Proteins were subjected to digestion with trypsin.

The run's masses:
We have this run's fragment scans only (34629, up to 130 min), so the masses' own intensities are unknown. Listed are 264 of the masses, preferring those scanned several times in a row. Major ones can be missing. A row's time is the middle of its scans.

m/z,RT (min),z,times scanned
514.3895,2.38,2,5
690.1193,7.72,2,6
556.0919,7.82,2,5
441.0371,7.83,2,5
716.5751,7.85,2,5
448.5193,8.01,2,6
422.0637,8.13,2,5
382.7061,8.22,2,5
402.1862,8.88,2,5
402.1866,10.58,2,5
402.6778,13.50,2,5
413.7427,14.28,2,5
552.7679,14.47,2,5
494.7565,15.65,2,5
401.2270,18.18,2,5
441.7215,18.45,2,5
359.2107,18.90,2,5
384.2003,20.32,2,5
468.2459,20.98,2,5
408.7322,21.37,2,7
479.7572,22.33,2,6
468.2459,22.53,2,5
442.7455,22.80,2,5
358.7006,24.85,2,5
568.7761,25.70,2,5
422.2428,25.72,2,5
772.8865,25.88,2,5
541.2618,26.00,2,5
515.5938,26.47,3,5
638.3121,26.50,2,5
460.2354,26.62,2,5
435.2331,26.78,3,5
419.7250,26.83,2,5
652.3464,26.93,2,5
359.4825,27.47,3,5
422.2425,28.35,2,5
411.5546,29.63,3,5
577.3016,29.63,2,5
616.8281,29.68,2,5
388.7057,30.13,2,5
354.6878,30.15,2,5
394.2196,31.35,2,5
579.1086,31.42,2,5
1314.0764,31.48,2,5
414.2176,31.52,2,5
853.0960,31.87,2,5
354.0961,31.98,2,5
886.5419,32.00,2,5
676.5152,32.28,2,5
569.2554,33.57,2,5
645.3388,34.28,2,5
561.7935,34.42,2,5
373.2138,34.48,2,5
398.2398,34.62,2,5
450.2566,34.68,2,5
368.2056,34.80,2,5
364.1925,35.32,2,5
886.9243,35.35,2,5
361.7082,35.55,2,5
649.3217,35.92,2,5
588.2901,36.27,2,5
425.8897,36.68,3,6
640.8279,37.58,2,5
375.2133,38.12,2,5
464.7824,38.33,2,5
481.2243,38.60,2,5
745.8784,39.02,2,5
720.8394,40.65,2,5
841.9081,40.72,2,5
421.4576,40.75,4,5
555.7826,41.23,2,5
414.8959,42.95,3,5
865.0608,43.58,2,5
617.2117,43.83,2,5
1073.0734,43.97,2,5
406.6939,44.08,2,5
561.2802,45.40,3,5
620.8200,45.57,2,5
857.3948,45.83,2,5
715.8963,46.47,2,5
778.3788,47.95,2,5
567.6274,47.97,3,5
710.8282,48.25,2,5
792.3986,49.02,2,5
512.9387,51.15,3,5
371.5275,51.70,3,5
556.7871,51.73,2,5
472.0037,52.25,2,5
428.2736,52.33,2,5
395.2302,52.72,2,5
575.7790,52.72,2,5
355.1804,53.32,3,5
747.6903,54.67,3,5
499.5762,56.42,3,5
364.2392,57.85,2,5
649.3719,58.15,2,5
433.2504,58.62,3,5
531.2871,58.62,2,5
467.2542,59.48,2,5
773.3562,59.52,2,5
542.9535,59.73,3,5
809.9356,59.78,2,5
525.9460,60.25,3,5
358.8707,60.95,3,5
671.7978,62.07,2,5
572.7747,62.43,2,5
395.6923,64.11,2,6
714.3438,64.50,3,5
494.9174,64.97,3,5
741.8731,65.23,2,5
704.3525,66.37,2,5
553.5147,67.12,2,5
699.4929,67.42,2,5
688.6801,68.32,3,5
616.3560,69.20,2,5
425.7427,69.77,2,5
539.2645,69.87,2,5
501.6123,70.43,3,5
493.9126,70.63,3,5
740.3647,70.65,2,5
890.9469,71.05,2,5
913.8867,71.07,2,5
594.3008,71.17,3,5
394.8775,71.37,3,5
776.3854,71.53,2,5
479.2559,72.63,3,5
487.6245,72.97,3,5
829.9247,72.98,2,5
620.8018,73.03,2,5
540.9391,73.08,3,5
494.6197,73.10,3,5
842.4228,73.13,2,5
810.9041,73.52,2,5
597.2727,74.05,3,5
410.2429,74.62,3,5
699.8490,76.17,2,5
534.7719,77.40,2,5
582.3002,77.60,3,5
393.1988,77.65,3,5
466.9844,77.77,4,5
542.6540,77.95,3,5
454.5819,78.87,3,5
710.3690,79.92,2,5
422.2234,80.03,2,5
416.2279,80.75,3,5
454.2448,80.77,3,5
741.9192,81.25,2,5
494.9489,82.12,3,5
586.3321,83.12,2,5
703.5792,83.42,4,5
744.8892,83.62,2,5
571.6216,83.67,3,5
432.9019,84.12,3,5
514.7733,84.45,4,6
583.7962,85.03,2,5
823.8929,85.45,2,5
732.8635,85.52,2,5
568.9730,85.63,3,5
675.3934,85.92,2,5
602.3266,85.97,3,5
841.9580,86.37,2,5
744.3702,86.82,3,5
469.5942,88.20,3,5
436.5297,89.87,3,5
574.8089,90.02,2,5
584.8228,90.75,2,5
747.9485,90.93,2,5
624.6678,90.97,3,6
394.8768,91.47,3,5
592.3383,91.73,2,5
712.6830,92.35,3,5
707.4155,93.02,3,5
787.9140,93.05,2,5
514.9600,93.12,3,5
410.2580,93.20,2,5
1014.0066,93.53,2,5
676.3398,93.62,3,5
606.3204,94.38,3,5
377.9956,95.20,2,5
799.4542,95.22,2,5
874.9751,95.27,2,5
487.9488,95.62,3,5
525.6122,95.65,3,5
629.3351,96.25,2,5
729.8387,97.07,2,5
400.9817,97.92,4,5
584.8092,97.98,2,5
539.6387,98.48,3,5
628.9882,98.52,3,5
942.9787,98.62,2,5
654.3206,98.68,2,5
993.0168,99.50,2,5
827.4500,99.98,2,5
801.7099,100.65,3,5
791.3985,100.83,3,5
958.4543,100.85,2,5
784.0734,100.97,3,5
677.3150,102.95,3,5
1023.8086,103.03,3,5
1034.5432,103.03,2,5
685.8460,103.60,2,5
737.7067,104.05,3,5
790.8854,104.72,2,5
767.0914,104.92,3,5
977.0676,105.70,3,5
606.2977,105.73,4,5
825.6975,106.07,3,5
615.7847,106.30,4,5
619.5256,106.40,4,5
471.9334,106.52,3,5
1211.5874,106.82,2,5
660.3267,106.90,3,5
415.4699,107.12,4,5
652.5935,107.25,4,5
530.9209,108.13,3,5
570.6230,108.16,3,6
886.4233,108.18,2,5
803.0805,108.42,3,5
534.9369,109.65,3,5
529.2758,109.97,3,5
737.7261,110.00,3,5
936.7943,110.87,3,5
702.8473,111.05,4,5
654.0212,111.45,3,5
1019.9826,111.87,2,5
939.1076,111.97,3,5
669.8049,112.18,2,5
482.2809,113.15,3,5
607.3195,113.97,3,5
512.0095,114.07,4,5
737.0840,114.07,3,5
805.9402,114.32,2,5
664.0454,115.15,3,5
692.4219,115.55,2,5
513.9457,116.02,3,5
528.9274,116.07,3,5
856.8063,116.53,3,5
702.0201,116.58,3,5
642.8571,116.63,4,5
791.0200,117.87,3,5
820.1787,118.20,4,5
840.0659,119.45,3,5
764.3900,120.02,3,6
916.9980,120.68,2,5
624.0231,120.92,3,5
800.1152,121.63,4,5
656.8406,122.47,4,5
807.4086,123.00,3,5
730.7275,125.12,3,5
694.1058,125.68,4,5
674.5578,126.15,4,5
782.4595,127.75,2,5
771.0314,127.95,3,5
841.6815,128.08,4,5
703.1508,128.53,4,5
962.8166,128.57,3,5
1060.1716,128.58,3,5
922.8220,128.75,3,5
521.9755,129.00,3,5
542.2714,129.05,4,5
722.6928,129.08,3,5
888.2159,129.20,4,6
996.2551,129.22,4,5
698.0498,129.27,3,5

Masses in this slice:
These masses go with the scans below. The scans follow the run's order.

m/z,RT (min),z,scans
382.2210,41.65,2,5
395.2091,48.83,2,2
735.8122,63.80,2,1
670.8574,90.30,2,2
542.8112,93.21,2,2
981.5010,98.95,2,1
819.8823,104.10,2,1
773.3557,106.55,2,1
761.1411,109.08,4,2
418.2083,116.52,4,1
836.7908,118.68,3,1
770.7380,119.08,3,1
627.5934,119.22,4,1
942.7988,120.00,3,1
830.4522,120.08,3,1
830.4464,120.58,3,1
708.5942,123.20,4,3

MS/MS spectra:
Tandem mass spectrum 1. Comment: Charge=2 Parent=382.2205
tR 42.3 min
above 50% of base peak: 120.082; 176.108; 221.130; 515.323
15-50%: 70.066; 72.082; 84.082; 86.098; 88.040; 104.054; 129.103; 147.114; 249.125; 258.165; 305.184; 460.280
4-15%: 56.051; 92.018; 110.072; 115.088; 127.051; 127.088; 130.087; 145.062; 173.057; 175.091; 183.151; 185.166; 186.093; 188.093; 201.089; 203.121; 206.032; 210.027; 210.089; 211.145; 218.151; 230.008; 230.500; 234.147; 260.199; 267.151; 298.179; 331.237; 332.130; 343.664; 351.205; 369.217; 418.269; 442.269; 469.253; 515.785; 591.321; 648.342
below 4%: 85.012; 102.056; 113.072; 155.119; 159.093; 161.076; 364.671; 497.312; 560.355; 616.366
Matched peaks: 147.11 = y1 +K | 218.15 = y2 +A | 305.18 = y3 +S | 418.27 = y4 +L | 515.32 = y5 +P | 258.17 = y5^2 | 616.37 = y6 +T | 249.13 = b2 +FT | 129.10 = y1-H2O | 130.09 = y1-NH3 | 497.31 = y5-H2O | 221.13 = a2 | 183.15 = int PL-CO | 211.15 = int PL | 298.18 = int PLS | 369.22 = int PLSA | 70.07 = immonium P | 84.08 = immonium K-NH3 | 86.10 = immonium L/I | 120.08 = immonium F
Top candidate: FTPLSAK
Confidence in the match: very high, 99%
Another precursor seems to contribute: DGMEALK [z=2] - 173.06 = b2 | 260.20 = y2 | 331.24 = y3 | 460.28 = y4 | 591.32 = y5 | 648.34 = y6

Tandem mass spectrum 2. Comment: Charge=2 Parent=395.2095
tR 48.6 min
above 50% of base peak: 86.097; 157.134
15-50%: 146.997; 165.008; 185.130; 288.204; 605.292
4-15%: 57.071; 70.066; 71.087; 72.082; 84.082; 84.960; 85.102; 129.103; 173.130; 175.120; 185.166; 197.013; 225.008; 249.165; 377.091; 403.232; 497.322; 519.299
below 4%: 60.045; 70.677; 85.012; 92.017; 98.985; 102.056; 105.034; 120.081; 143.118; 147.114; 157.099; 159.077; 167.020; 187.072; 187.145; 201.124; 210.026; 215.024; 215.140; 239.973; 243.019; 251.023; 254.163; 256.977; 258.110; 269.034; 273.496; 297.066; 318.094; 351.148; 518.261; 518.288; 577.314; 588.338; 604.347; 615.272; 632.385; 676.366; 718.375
Matched peaks: 175.12 = y1 +R | 288.20 = y2 +L | 403.23 = y3 +D | 518.26 = y4 +D | 605.29 = y5 +S | 718.38 = y6 +L | 185.13 = b2 +AL | 157.13 = a2 | 173.13 = int LS-CO | 201.12 = int LS | 318.09 = int SDD | 60.05 = immonium S | 86.10 = immonium L/I
Top candidate: ALSDDLR
Confidence in the match: very high, 99%

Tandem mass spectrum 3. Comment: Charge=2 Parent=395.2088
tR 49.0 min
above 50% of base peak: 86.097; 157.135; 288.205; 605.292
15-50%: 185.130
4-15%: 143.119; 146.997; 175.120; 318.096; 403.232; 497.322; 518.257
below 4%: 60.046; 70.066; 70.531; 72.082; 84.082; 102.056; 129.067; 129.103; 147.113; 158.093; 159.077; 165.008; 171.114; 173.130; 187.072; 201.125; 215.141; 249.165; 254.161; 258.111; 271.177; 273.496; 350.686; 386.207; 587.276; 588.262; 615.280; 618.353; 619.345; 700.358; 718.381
The same precursor as scan 2 and at about the same time. The peaks in common include scan 2's b2, y1, y2, y3, y4, y5 and y6.
Matched peaks: 175.12 = y1 +R | 288.21 = y2 +L | 403.23 = y3 +D | 518.26 = y4 +D | 605.29 = y5 +S | 718.38 = y6 +L | 185.13 = b2 +AL | 158.09 = y1-NH3 | 271.18 = y2-NH3 | 587.28 = y5-H2O | 588.26 = y5-NH3 | 350.69 = y6-H2O^2 | 157.14 = a2 | 386.21 = p-H2O^2 | 173.13 = int LS-CO | 201.13 = int LS | 318.10 = int SDD | 60.05 = immonium S | 86.10 = immonium L/I
Top candidate: ALSDDLR
Confidence in the match: very high, 99%

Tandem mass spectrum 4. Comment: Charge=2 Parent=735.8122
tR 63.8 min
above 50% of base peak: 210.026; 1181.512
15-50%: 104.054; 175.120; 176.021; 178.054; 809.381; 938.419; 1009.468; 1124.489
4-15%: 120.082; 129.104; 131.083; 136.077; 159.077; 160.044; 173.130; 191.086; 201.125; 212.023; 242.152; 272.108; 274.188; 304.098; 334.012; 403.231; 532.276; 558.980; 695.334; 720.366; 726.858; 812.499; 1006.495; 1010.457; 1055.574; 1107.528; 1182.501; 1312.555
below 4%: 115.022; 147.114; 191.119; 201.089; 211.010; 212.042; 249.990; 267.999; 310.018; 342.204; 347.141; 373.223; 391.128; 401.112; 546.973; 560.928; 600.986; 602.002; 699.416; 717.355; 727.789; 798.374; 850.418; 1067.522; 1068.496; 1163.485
Matched peaks: 175.12 = y1 +R | 274.19 = y2 +V | 403.23 = y3 +E | 532.28 = y4 +E | 695.33 = y5 +Y | 809.38 = y6 +N | 938.42 = y7 +E | 1009.47 = y8 +A | 1124.49 = y9 +D | 1181.51 = y10 +G | 1312.56 = y11 +M | 159.08 = b2 +AS | 347.14 = b4 +MG | 272.11 = b3-H2O | 131.08 = a2 | 201.09 = int AE | 304.10 = int MGD | 391.13 = int SMGD | 104.05 = immonium M | 136.08 = immonium Y
Top candidate: ASMGDAENYEEVR
Confidence in the match: very high, 99%

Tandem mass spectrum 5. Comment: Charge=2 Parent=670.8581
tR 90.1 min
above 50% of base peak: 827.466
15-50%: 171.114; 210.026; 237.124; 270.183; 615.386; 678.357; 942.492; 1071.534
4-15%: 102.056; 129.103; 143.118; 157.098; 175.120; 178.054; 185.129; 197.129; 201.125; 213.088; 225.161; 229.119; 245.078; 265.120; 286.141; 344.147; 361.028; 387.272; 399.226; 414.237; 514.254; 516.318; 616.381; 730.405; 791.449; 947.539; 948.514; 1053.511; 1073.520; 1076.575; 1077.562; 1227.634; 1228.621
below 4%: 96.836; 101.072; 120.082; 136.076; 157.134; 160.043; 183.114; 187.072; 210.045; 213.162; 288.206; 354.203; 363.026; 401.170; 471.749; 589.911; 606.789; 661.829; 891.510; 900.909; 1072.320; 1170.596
Matched peaks: 175.12 = y1 +R | 288.21 = y2 +L | 387.27 = y3 +V | 516.32 = y4 +E | 615.39 = y5 +V | 730.41 = y6 +D | 827.47 = y7 +P | 414.24 = y7^2 | 942.49 = y8 +D | 471.75 = y8^2 | 1071.53 = y9 +E | 1170.60 = y10 +V | 1227.63 = y11 +G | 171.11 = b2 +LG | 270.18 = b3 +V | 399.23 = b4 +E | 514.25 = b5 +D | 1053.51 = b10 | 143.12 = a2 | 129.10 = int GV-CO | 157.10 = int GV | 201.13 = int VE-CO | 213.09 = int DP | 213.16 = int VL | 229.12 = int VE | 245.08 = int ED | 286.14 = int GVE | 344.15 = int VED | 401.17 = int GVED | 102.06 = immonium E
Top candidate: LGVEDPDVEVLR
Confidence in the match: very high, 99%

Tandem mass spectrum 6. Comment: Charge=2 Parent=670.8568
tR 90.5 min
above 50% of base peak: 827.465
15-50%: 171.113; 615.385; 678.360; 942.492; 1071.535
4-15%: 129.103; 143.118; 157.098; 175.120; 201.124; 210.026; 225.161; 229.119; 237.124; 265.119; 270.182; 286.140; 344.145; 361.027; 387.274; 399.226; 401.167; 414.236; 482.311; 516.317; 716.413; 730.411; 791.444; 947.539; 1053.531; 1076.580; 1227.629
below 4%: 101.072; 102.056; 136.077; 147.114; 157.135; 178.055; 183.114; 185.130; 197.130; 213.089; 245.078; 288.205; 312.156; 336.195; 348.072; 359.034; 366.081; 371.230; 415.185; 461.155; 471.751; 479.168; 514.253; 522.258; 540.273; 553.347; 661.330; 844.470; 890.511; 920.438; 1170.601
The same precursor as scan 5 and at about the same time. The peaks in common include that scan's y6, y7, y7^2, y8, y8^2, y9, y10 and y11.
Matched peaks: 175.12 = y1 +R | 288.21 = y2 +L | 387.27 = y3 +V | 516.32 = y4 +E | 615.39 = y5 +V | 730.41 = y6 +D | 827.47 = y7 +P | 414.24 = y7^2 | 942.49 = y8 +D | 471.75 = y8^2 | 1071.54 = y9 +E | 1170.60 = y10 +V | 1227.63 = y11 +G | 171.11 = b2 +LG | 270.18 = b3 +V | 399.23 = b4 +E | 514.25 = b5 +D | 143.12 = a2 | 371.23 = a4 | 129.10 = int GV-CO | 157.10 = int GV | 201.12 = int VE-CO | 213.09 = int DP | 229.12 = int VE | 245.08 = int ED | 286.14 = int GVE | 312.16 = int PDV | 344.15 = int VED | 401.17 = int GVED | 102.06 = immonium E
Top candidate: LGVEDPDVEVLR
Confidence in the match: very high, 99%

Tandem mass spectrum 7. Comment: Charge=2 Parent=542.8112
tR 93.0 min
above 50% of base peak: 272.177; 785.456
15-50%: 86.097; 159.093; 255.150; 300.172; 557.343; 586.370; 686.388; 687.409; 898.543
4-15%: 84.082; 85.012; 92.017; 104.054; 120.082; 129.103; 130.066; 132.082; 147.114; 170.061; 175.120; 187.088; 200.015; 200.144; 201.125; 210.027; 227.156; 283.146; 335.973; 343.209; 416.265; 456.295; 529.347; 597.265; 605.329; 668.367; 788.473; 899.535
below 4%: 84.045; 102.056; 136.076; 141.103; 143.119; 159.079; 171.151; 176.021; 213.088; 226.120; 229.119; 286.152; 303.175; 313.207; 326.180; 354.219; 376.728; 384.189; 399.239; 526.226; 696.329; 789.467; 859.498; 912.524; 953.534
Matched peaks: 175.12 = y1 +R | 343.21 = y3 +AP | 456.30 = y4 +L | 557.34 = y5 +T | 686.39 = y6 +E | 785.46 = y7 +V | 898.54 = y8 +I | 300.17 = b2 +WI | 399.24 = b3 +V | 255.15 = y2-NH3 | 326.18 = y3-NH3 | 201.13 = int VE-CO | 229.12 = int VE | 84.05 = immonium E-H2O | 86.10 = immonium L/I | 102.06 = immonium E | 159.09 = immonium W
Top candidate: WIVETLAPR
Confidence in the match: very high, 99%

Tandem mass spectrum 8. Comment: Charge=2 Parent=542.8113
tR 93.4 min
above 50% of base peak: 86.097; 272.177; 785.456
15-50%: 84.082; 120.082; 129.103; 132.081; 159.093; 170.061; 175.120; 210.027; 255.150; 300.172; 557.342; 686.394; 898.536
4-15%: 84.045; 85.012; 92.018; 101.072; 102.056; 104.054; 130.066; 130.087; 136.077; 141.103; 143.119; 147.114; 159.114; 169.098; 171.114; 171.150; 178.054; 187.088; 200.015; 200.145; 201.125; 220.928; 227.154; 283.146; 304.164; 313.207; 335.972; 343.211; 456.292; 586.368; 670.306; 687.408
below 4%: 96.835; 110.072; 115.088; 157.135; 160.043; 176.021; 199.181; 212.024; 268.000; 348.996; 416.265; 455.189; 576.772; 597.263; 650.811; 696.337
The same precursor as scan 7 and at about the same time. The peaks in common include scan 7's b2, y1, y3, y4, y5, y6, y7 and y8.
Matched peaks: 175.12 = y1 +R | 343.21 = y3 +AP | 456.29 = y4 +L | 557.34 = y5 +T | 686.39 = y6 +E | 785.46 = y7 +V | 898.54 = y8 +I | 300.17 = b2 +WI | 255.15 = y2-NH3 | 272.18 = a2 | 141.10 = int AP-CO | 169.10 = int AP | 84.05 = immonium E-H2O | 86.10 = immonium L/I | 102.06 = immonium E | 159.09 = immonium W
Top candidate: WIVETLAPR
Confidence in the match: very high, 99%

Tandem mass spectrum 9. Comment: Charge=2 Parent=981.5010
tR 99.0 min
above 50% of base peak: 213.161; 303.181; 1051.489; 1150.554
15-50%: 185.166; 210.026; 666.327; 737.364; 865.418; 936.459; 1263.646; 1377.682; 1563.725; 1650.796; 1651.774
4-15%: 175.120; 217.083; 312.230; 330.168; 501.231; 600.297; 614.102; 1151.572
Matched peaks: 175.12 = y1 +R | 303.18 = y2 +Q | 666.33 = y5 +TFD | 737.36 = y6 +A | 865.42 = y7 +Q | 936.46 = y8 +A | 1051.49 = y9 +D | 1150.55 = y10 +V | 1263.65 = y11 +L | 1377.68 = y12 +N | 1650.80 = y15 +SGE | 213.16 = b2 +VI | 312.23 = b3 +V | 185.17 = a2
Top candidate: VIVSGENLVDAQATFDQR
Confidence in the match: very high, 99%

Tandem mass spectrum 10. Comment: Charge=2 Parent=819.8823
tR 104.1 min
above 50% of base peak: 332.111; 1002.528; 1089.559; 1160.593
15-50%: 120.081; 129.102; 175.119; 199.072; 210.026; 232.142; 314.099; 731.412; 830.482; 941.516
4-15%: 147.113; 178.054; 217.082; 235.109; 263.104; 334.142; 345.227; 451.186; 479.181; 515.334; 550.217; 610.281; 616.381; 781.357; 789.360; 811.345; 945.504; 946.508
Matched peaks: 175.12 = y1 +R | 232.14 = y2 +G | 345.23 = y3 +I | 515.33 = y5 +GL | 616.38 = y6 +T | 731.41 = y7 +D | 830.48 = y8 +V | 945.50 = y9 +D | 1002.53 = y10 +G | 1089.56 = y11 +S | 1160.59 = y12 +A | 217.08 = b2 +DT | 332.11 = b3 +D | 479.18 = b4 +F | 550.22 = b5 +A | 199.07 = b2-H2O | 314.10 = b3-H2O | 451.19 = a4 | 235.11 = int DF-CO | 263.10 = int DF | 334.14 = int DFA | 120.08 = immonium F | 946.51 = y9 iso1
Top candidate: DTDFASGDVDTGLIGR
Confidence in the match: very high, 99%

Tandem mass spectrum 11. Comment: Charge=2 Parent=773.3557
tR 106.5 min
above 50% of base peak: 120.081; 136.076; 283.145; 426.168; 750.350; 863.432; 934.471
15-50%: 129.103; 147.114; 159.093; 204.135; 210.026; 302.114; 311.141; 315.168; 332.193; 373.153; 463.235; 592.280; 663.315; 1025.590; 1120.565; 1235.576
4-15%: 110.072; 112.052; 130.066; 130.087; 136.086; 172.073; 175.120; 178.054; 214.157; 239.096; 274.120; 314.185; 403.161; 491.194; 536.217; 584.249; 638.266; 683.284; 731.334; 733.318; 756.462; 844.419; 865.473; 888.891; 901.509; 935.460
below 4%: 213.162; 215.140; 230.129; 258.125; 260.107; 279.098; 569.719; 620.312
Matched peaks: 147.11 = y1 +K | 204.14 = y2 +G | 332.19 = y3 +Q | 463.24 = y4 +M | 592.28 = y5 +E | 663.32 = y6 +A | 750.35 = y7 +S | 863.43 = y8 +L | 934.47 = y9 +A | 1235.58 = y11 +DW | 311.14 = b2 +FY | 426.17 = b3 +D | 683.28 = b5 +WA | 129.10 = y1-H2O | 130.09 = y1-NH3 | 314.19 = y3-H2O | 315.17 = y3-NH3 | 733.32 = y7-NH3 | 283.15 = a2 | 230.13 = int WA-CO | 258.13 = int WA | 260.11 = int MQ | 274.12 = int DW-CO | 279.10 = int YD | 302.11 = int DW | 373.15 = int DWA | 536.22 = int YDWA | 120.08 = immonium F | 136.08 = immonium Y | 159.09 = immonium W
Top candidate: FYDWALSAEMQGK
Confidence in the match: very high, 99%

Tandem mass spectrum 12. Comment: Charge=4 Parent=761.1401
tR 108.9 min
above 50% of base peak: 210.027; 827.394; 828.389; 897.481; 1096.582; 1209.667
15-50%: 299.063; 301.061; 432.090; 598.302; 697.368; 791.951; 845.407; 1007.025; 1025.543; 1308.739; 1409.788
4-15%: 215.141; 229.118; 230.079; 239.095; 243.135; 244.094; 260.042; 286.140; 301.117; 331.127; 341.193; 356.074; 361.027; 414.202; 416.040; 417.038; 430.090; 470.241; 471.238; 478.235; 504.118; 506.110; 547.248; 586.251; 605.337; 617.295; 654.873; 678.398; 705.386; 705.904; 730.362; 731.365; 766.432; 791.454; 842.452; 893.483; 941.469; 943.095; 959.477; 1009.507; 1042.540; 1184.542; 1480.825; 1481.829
Matched peaks: 341.19 = y3 +GHK | 470.24 = y4 +E | 598.30 = y5 +Q | 697.37 = y6 +V | 897.48 = y8 +SI | 1025.54 = y9 +Q | 1096.58 = y10 +A | 1209.67 = y11 +L | 605.34 = y11^2 | 1308.74 = y12 +V | 654.87 = y12^2 | 1409.79 = y13 +T | 705.39 = y13^2 | 1480.83 = y14 +A | 1007.03 = y20^2 | 1042.54 = y21^2 +A | 229.12 = b2 +EV | 845.41 = b8 | 827.39 = b8-H2O | 828.39 = b8-NH3 | 414.20 = b8-H2O^2 | 941.47 = b9-NH3 | 471.24 = b9-NH3^2 | 1184.54 = b12-NH3 | 230.08 = int ND | 244.09 = int AGD | 301.12 = int AGDG | 331.13 = int TND | 1481.83 = y14 iso1
Top candidate: EVASKTNDIAGDGTTTATVLAQSIVQEGHK
Confidence in the match: very high, 99%

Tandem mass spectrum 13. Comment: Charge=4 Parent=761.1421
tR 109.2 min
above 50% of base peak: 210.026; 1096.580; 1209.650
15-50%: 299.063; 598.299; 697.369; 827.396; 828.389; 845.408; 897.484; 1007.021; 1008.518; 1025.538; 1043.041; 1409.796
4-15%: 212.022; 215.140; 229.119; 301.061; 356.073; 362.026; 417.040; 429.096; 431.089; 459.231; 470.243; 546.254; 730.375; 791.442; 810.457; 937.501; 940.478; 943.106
The same precursor as scan 12 and at about the same time. Shared peaks include that scan's y5, y6, y8, y9, y10, y11, y13 and y20^2.
Matched peaks: 470.24 = y4 | 598.30 = y5 +Q | 697.37 = y6 +V | 810.46 = y7 +I | 897.48 = y8 +S | 1025.54 = y9 +Q | 1096.58 = y10 +A | 1209.65 = y11 +L | 1409.80 = y13 +TV | 791.44 = y15^2 +TA | 1007.02 = y20^2 | 229.12 = b2 +EV | 730.38 = b7 | 845.41 = b8 +D | 1008.52 = y9-NH3 | 827.40 = b8-H2O | 828.39 = b8-NH3 | 940.48 = b9-H2O
Top candidate: EVASKTNDIAGDGTTTATVLAQSIVQEGHK
Confidence in the match: high, 90%

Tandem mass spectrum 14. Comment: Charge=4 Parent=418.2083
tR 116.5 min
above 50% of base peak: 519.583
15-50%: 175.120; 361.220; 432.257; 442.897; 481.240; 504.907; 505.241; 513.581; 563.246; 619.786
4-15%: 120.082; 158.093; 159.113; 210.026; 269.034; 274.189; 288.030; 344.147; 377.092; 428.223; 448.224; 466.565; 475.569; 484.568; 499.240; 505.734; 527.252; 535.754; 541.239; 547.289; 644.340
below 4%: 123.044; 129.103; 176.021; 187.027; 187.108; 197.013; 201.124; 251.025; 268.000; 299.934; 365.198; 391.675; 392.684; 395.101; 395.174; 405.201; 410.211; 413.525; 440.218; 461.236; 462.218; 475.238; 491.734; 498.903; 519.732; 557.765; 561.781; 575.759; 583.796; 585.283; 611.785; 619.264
Matched peaks: -
Top candidate: not identified

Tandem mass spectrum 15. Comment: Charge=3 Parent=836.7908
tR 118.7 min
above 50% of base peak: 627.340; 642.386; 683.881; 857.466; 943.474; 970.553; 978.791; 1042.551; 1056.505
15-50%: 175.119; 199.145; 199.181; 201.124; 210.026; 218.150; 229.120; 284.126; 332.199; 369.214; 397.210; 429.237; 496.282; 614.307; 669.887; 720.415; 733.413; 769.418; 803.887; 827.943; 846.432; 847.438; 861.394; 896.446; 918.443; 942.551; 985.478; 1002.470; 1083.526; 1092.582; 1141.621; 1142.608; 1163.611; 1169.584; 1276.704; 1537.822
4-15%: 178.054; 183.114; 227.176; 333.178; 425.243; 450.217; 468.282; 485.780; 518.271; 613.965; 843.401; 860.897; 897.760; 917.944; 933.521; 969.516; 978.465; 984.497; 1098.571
Matched peaks: 218.15 = y2 +AK | 333.18 = y3 +D | 642.39 = y6 +PVL | 943.47 = y9 +GED | 1042.55 = y10 +V | 1141.62 = y11 +V | 1537.82 = y15 | 769.42 = y15^2 | 1098.57 = y21^2 | 199.15 = b2 +VV | 720.42 = b7 | 857.47 = b8 +H | 429.24 = b8^2 | 970.55 = b9 +I | 485.78 = b9^2 | 627.34 = b12^2 +PEG | 683.88 = b13^2 +L | 733.41 = b14^2 +V | 201.12 = y2-NH3 | 942.55 = a9 | 229.12 = int ID | 284.13 = int PEG | 397.21 = int IPEG | 425.24 = int DPVL | 496.28 = int PEGLV
Top candidate: VVIDHGVHIPEGLVVGEDPVLDAK at M+1
Confidence in the match: very high, 99%

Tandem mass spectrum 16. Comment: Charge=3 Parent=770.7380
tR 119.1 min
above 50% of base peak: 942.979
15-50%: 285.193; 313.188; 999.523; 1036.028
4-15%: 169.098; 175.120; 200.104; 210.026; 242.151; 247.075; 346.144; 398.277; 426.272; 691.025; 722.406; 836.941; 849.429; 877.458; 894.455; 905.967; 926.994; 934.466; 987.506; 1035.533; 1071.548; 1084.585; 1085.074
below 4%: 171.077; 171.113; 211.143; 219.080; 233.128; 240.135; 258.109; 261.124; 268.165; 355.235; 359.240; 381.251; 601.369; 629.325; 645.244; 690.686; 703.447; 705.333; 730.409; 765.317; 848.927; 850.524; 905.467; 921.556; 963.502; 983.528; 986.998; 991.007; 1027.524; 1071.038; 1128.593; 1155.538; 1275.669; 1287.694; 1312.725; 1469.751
Matched peaks: 175.12 = y1 +R | 359.24 = y3 +LA | 601.37 = y5 +LE | 730.41 = y6 +E | 1287.69 = y11 | 722.41 = y12^2 +R | 836.94 = y14^2 +ND | 894.46 = y15^2 +D | 942.98 = y16^2 +P | 999.52 = y17^2 +L | 1084.59 = y19^2 +GL | 200.10 = b3 +AAG | 313.19 = b4 +L | 426.27 = b5 +L | 934.47 = y16-NH3^2 | 991.01 = y17-NH3^2 | 285.19 = a4 | 398.28 = a5 | 169.10 = int PA | 171.11 = int GL | 211.14 = int LP | 242.15 = int AGL | 355.24 = int AGLL | 381.25 = int GLLP
Top candidate: AAGLLPDNDRPAFIEELELAR
Confidence in the match: very high, 99%

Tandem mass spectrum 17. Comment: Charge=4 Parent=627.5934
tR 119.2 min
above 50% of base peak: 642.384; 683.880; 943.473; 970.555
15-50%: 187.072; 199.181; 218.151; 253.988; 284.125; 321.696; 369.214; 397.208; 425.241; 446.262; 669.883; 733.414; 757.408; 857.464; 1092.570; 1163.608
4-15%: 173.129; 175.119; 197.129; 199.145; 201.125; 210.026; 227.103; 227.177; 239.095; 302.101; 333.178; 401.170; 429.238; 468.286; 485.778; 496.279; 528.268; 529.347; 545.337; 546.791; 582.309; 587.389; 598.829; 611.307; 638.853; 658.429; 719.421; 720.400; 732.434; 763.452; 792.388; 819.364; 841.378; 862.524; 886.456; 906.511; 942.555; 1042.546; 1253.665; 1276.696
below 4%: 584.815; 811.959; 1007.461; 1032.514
Matched peaks: 218.15 = y2 +AK | 333.18 = y3 +D | 446.26 = y4 +L | 545.34 = y5 +V | 642.38 = y6 +P | 321.70 = y6^2 | 757.41 = y7 +D | 886.46 = y8 +E | 943.47 = y9 +G | 1042.55 = y10 +V | 199.15 = b2 +VV | 720.40 = b7 | 857.46 = b8 +H | 429.24 = b8^2 | 970.56 = b9 +I | 485.78 = b9^2 | 598.83 = b11^2 +PE | 1253.67 = b12 +G | 683.88 = b13^2 +L | 733.41 = b14^2 +V | 201.13 = y2-NH3 | 942.56 = a9 | 187.07 = int EG | 197.13 = int PV | 227.10 = int PE | 284.13 = int PEG | 302.10 = int GED | 397.21 = int IPEG | 401.17 = int VGED | 425.24 = int DPVL | 496.28 = int PEGLV
Top candidate: VVIDHGVHIPEGLVVGEDPVLDAK
Confidence in the match: very high, 99%
Another precursor seems to contribute: ILADKGWANTYLAGDDFAAQLKK [z=4] - 227.18 = b2 | 587.39 = y5 | 658.43 = y6 | 1092.57 = y10 | 1163.61 = y11 | 1276.70 = y12

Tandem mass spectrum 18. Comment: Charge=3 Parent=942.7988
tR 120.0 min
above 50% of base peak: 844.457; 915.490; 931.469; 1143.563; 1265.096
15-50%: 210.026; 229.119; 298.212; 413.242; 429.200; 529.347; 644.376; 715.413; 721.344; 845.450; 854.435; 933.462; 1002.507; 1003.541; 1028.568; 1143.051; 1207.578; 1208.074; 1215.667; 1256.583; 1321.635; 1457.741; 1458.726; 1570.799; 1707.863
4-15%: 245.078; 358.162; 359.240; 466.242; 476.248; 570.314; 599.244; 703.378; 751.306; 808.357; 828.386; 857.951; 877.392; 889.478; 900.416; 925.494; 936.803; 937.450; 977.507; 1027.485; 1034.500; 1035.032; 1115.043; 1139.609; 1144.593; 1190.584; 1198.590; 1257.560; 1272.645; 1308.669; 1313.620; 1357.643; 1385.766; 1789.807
Matched peaks: 359.24 = y3 +AIR | 529.35 = y5 +VA | 644.38 = y6 +D | 715.41 = y7 +A | 844.46 = y8 +E | 915.49 = y9 +A | 1028.57 = y10 +L | 1272.65 = y12 +ED | 1457.74 = y14 +GQ | 1570.80 = y15 +L | 1707.86 = y16 +H | 854.44 = y16^2 | 977.51 = y18^2 +FV | 1143.05 = y21^2 +GC(cam)N | 1207.58 = y22^2 +E | 1265.10 = y23^2 +D | 1321.64 = y24^2 +I | 298.21 = b3 +LAI | 413.24 = b4 +D | 1256.58 = b11 | 1198.59 = y22-H2O^2 | 936.80 = p-H2O^3 | 229.12 = int ID | 245.08 = int DE | 358.16 = int IDE | 429.20 = int AIDE | 1208.07 = y22^2 iso1
Top candidate: LAIDEGC(cam)NFVHLGQEDLAEADVAAIR
Confidence in the match: very high, 99%

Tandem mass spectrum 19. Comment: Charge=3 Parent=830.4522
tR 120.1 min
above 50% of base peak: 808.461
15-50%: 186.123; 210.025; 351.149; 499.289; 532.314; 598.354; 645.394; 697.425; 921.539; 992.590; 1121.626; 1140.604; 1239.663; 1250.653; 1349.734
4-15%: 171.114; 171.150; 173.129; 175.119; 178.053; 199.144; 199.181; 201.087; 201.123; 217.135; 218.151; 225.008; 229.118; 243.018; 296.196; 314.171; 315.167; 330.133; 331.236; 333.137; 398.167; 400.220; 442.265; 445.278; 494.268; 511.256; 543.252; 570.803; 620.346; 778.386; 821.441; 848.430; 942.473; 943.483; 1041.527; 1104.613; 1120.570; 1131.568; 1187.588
Matched peaks: 218.15 = y2 +AK | 331.24 = y3 +L | 445.28 = y4 +N | 532.31 = y5 +S | 645.39 = y6 +L | 808.46 = y7 +Y | 921.54 = y8 +L | 992.59 = y9 +A | 1121.63 = y10 +E | 1250.65 = y11 +E | 1349.73 = y12 +V | 186.12 = b2 +GK | 400.22 = b4 +DV | 499.29 = b5 +V | 598.35 = b6 +V | 697.43 = b7 +V | 1140.60 = b13 | 570.80 = b13^2 | 1239.66 = b14 +V | 620.35 = b14^2 | 201.12 = y2-NH3 | 1104.61 = y10-NH3 | 171.11 = int AV | 171.15 = int VV-CO | 199.14 = int VV | 201.09 = int EA | 229.12 = int VE | 314.17 = int DVV | 315.17 = int LSN | 330.13 = int EEA | 442.27 = int KDVV
Top candidate: GKDVVVVGGGNSAVEEALYLSNLAK
Confidence in the match: high, 90%

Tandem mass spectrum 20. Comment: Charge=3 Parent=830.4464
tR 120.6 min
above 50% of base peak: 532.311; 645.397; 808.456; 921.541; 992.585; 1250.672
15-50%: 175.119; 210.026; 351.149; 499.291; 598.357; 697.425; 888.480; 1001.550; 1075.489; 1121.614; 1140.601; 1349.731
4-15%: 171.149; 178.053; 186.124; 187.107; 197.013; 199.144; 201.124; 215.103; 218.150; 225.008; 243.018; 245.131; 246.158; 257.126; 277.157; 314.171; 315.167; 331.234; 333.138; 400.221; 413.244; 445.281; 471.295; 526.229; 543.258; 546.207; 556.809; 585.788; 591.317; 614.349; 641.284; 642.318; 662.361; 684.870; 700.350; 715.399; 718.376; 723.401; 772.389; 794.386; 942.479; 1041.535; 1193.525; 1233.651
Same precursor as scan 19. Shared peaks include scan 19's y5, y6, y7, y8, y9, y10, y11 and y12.
Matched peaks: 218.15 = y2 +AK | 331.23 = y3 +L | 445.28 = y4 +N | 532.31 = y5 +S | 645.40 = y6 +L | 808.46 = y7 +Y | 921.54 = y8 +L | 992.59 = y9 +A | 1121.61 = y10 +E | 1250.67 = y11 +E | 1349.73 = y12 +V | 186.12 = b2 +GK | 400.22 = b4 +DV | 499.29 = b5 +V | 598.36 = b6 +V | 697.43 = b7 +V | 1140.60 = b13 | 201.12 = y2-NH3 | 1233.65 = y11-NH3 | 471.30 = a5 | 171.15 = int VV-CO | 199.14 = int VV | 277.16 = int LY | 314.17 = int DVV | 315.17 = int LSN
Top candidate: GKDVVVVGGGNSAVEEALYLSNLAK
Confidence in the match: very high, 99%
Another precursor seems to contribute: DVEDSIIGITENVAGK [z=2] - 215.10 = b2 | 546.21 = b5 | 718.38 = y7 | 888.48 = y9 | 942.48 = b9

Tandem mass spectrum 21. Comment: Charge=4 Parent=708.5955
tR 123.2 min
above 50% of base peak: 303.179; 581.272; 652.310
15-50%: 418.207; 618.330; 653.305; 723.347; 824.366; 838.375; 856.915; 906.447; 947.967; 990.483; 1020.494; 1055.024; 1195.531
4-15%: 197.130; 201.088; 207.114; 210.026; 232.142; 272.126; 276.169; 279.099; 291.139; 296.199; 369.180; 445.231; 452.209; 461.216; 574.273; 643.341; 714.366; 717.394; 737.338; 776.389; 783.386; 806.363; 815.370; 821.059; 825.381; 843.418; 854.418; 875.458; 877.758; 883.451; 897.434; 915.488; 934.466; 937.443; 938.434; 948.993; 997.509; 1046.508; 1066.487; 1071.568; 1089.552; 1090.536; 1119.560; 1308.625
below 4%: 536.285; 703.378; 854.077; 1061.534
Matched peaks: 232.14 = y2 +GR | 303.18 = y3 +A | 418.21 = y4 +D | 581.27 = y5 +Y | 291.14 = y5^2 | 652.31 = y6 +A | 723.35 = y7 +A | 838.38 = y8 +D | 937.44 = y9 +V | 1066.49 = y10 +E | 1195.53 = y11 +E | 1308.63 = y12 +L | 783.39 = y14^2 +EK | 856.92 = y15^2 +F | 906.45 = y16^2 +V | 445.23 = b4 | 574.27 = b5 +E | 737.34 = b6 +Y | 824.37 = b7 +S | 461.22 = b8^2 +P | 1020.49 = b9 +V | 1119.56 = b10 +V | 883.45 = b15^2 | 947.97 = b16^2 +E | 997.51 = b17^2 +V | 1055.02 = b18^2 +D | 1090.54 = b19^2 +A | 806.36 = b7-H2O | 452.21 = b8-H2O^2 | 1046.51 = b18-NH3^2 | 197.13 = int PV | 279.10 = int YD | 296.20 = int PVV
Top candidate: ANKMEYSPVVFEKLEEVDAAYDAGR
Confidence in the match: very high, 99%

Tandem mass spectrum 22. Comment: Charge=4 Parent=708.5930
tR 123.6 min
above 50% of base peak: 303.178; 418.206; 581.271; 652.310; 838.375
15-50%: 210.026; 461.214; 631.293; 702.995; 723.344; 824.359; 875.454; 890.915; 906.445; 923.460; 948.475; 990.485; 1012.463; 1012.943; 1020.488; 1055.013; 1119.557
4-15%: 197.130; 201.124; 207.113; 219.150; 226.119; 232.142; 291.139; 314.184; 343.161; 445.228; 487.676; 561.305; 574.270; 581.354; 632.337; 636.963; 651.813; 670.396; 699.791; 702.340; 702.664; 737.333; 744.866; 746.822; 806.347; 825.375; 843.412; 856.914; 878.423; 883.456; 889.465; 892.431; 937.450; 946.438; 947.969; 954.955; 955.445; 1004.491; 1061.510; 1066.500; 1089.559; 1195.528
The same precursor as scan 21 and at about the same time. Recurring here: that scan's y6, y7, y8, y9, y10, y11, y15^2 and y16^2.
Matched peaks: 232.14 = y2 +GR | 303.18 = y3 +A | 418.21 = y4 +D | 581.27 = y5 +Y | 291.14 = y5^2 | 652.31 = y6 +A | 723.34 = y7 +A | 838.38 = y8 +D | 937.45 = y9 +V | 1066.50 = y10 +E | 1195.53 = y11 +E | 856.91 = y15^2 | 906.45 = y16^2 +V | 314.18 = b3 +ANK | 445.23 = b4 +M | 574.27 = b5 +E | 737.33 = b6 +Y | 824.36 = b7 +S | 461.21 = b8^2 +P | 1020.49 = b9 +V | 1119.56 = b10 +V | 883.46 = b15^2 | 947.97 = b16^2 +E | 1055.01 = b18^2 +VD | 806.35 = b7-H2O | 197.13 = int PV
Top candidate: ANKMEYSPVVFEKLEEVDAAYDAGR
Confidence in the match: very high, 99%

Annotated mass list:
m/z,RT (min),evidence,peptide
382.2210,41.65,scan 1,FTPLSAK
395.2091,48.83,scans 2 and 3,ALSDDLR
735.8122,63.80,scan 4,ASMGDAENYEEVR
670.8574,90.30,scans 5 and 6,LGVEDPDVEVLR
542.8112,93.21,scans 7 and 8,WIVETLAPR
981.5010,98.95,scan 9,VIVSGENLVDAQATFDQR
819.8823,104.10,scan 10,DTDFASGDVDTGLIGR
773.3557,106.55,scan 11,FYDWALSAEMQGK
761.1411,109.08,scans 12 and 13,EVASKTNDIAGDGTTTATVLAQSIVQEGHK
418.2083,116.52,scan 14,unknown
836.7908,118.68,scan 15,VVIDHGVHIPEGLVVGEDPVLDAK at M+1
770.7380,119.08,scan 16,AAGLLPDNDRPAFIEELELAR
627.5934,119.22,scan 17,VVIDHGVHIPEGLVVGEDPVLDAK
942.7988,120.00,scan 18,LAIDEGC(cam)NFVHLGQEDLAEADVAAIR
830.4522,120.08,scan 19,GKDVVVVGGGNSAVEEALYLSNLAK
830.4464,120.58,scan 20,GKDVVVVGGGNSAVEEALYLSNLAK
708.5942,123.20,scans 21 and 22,ANKMEYSPVVFEKLEEVDAAYDAGR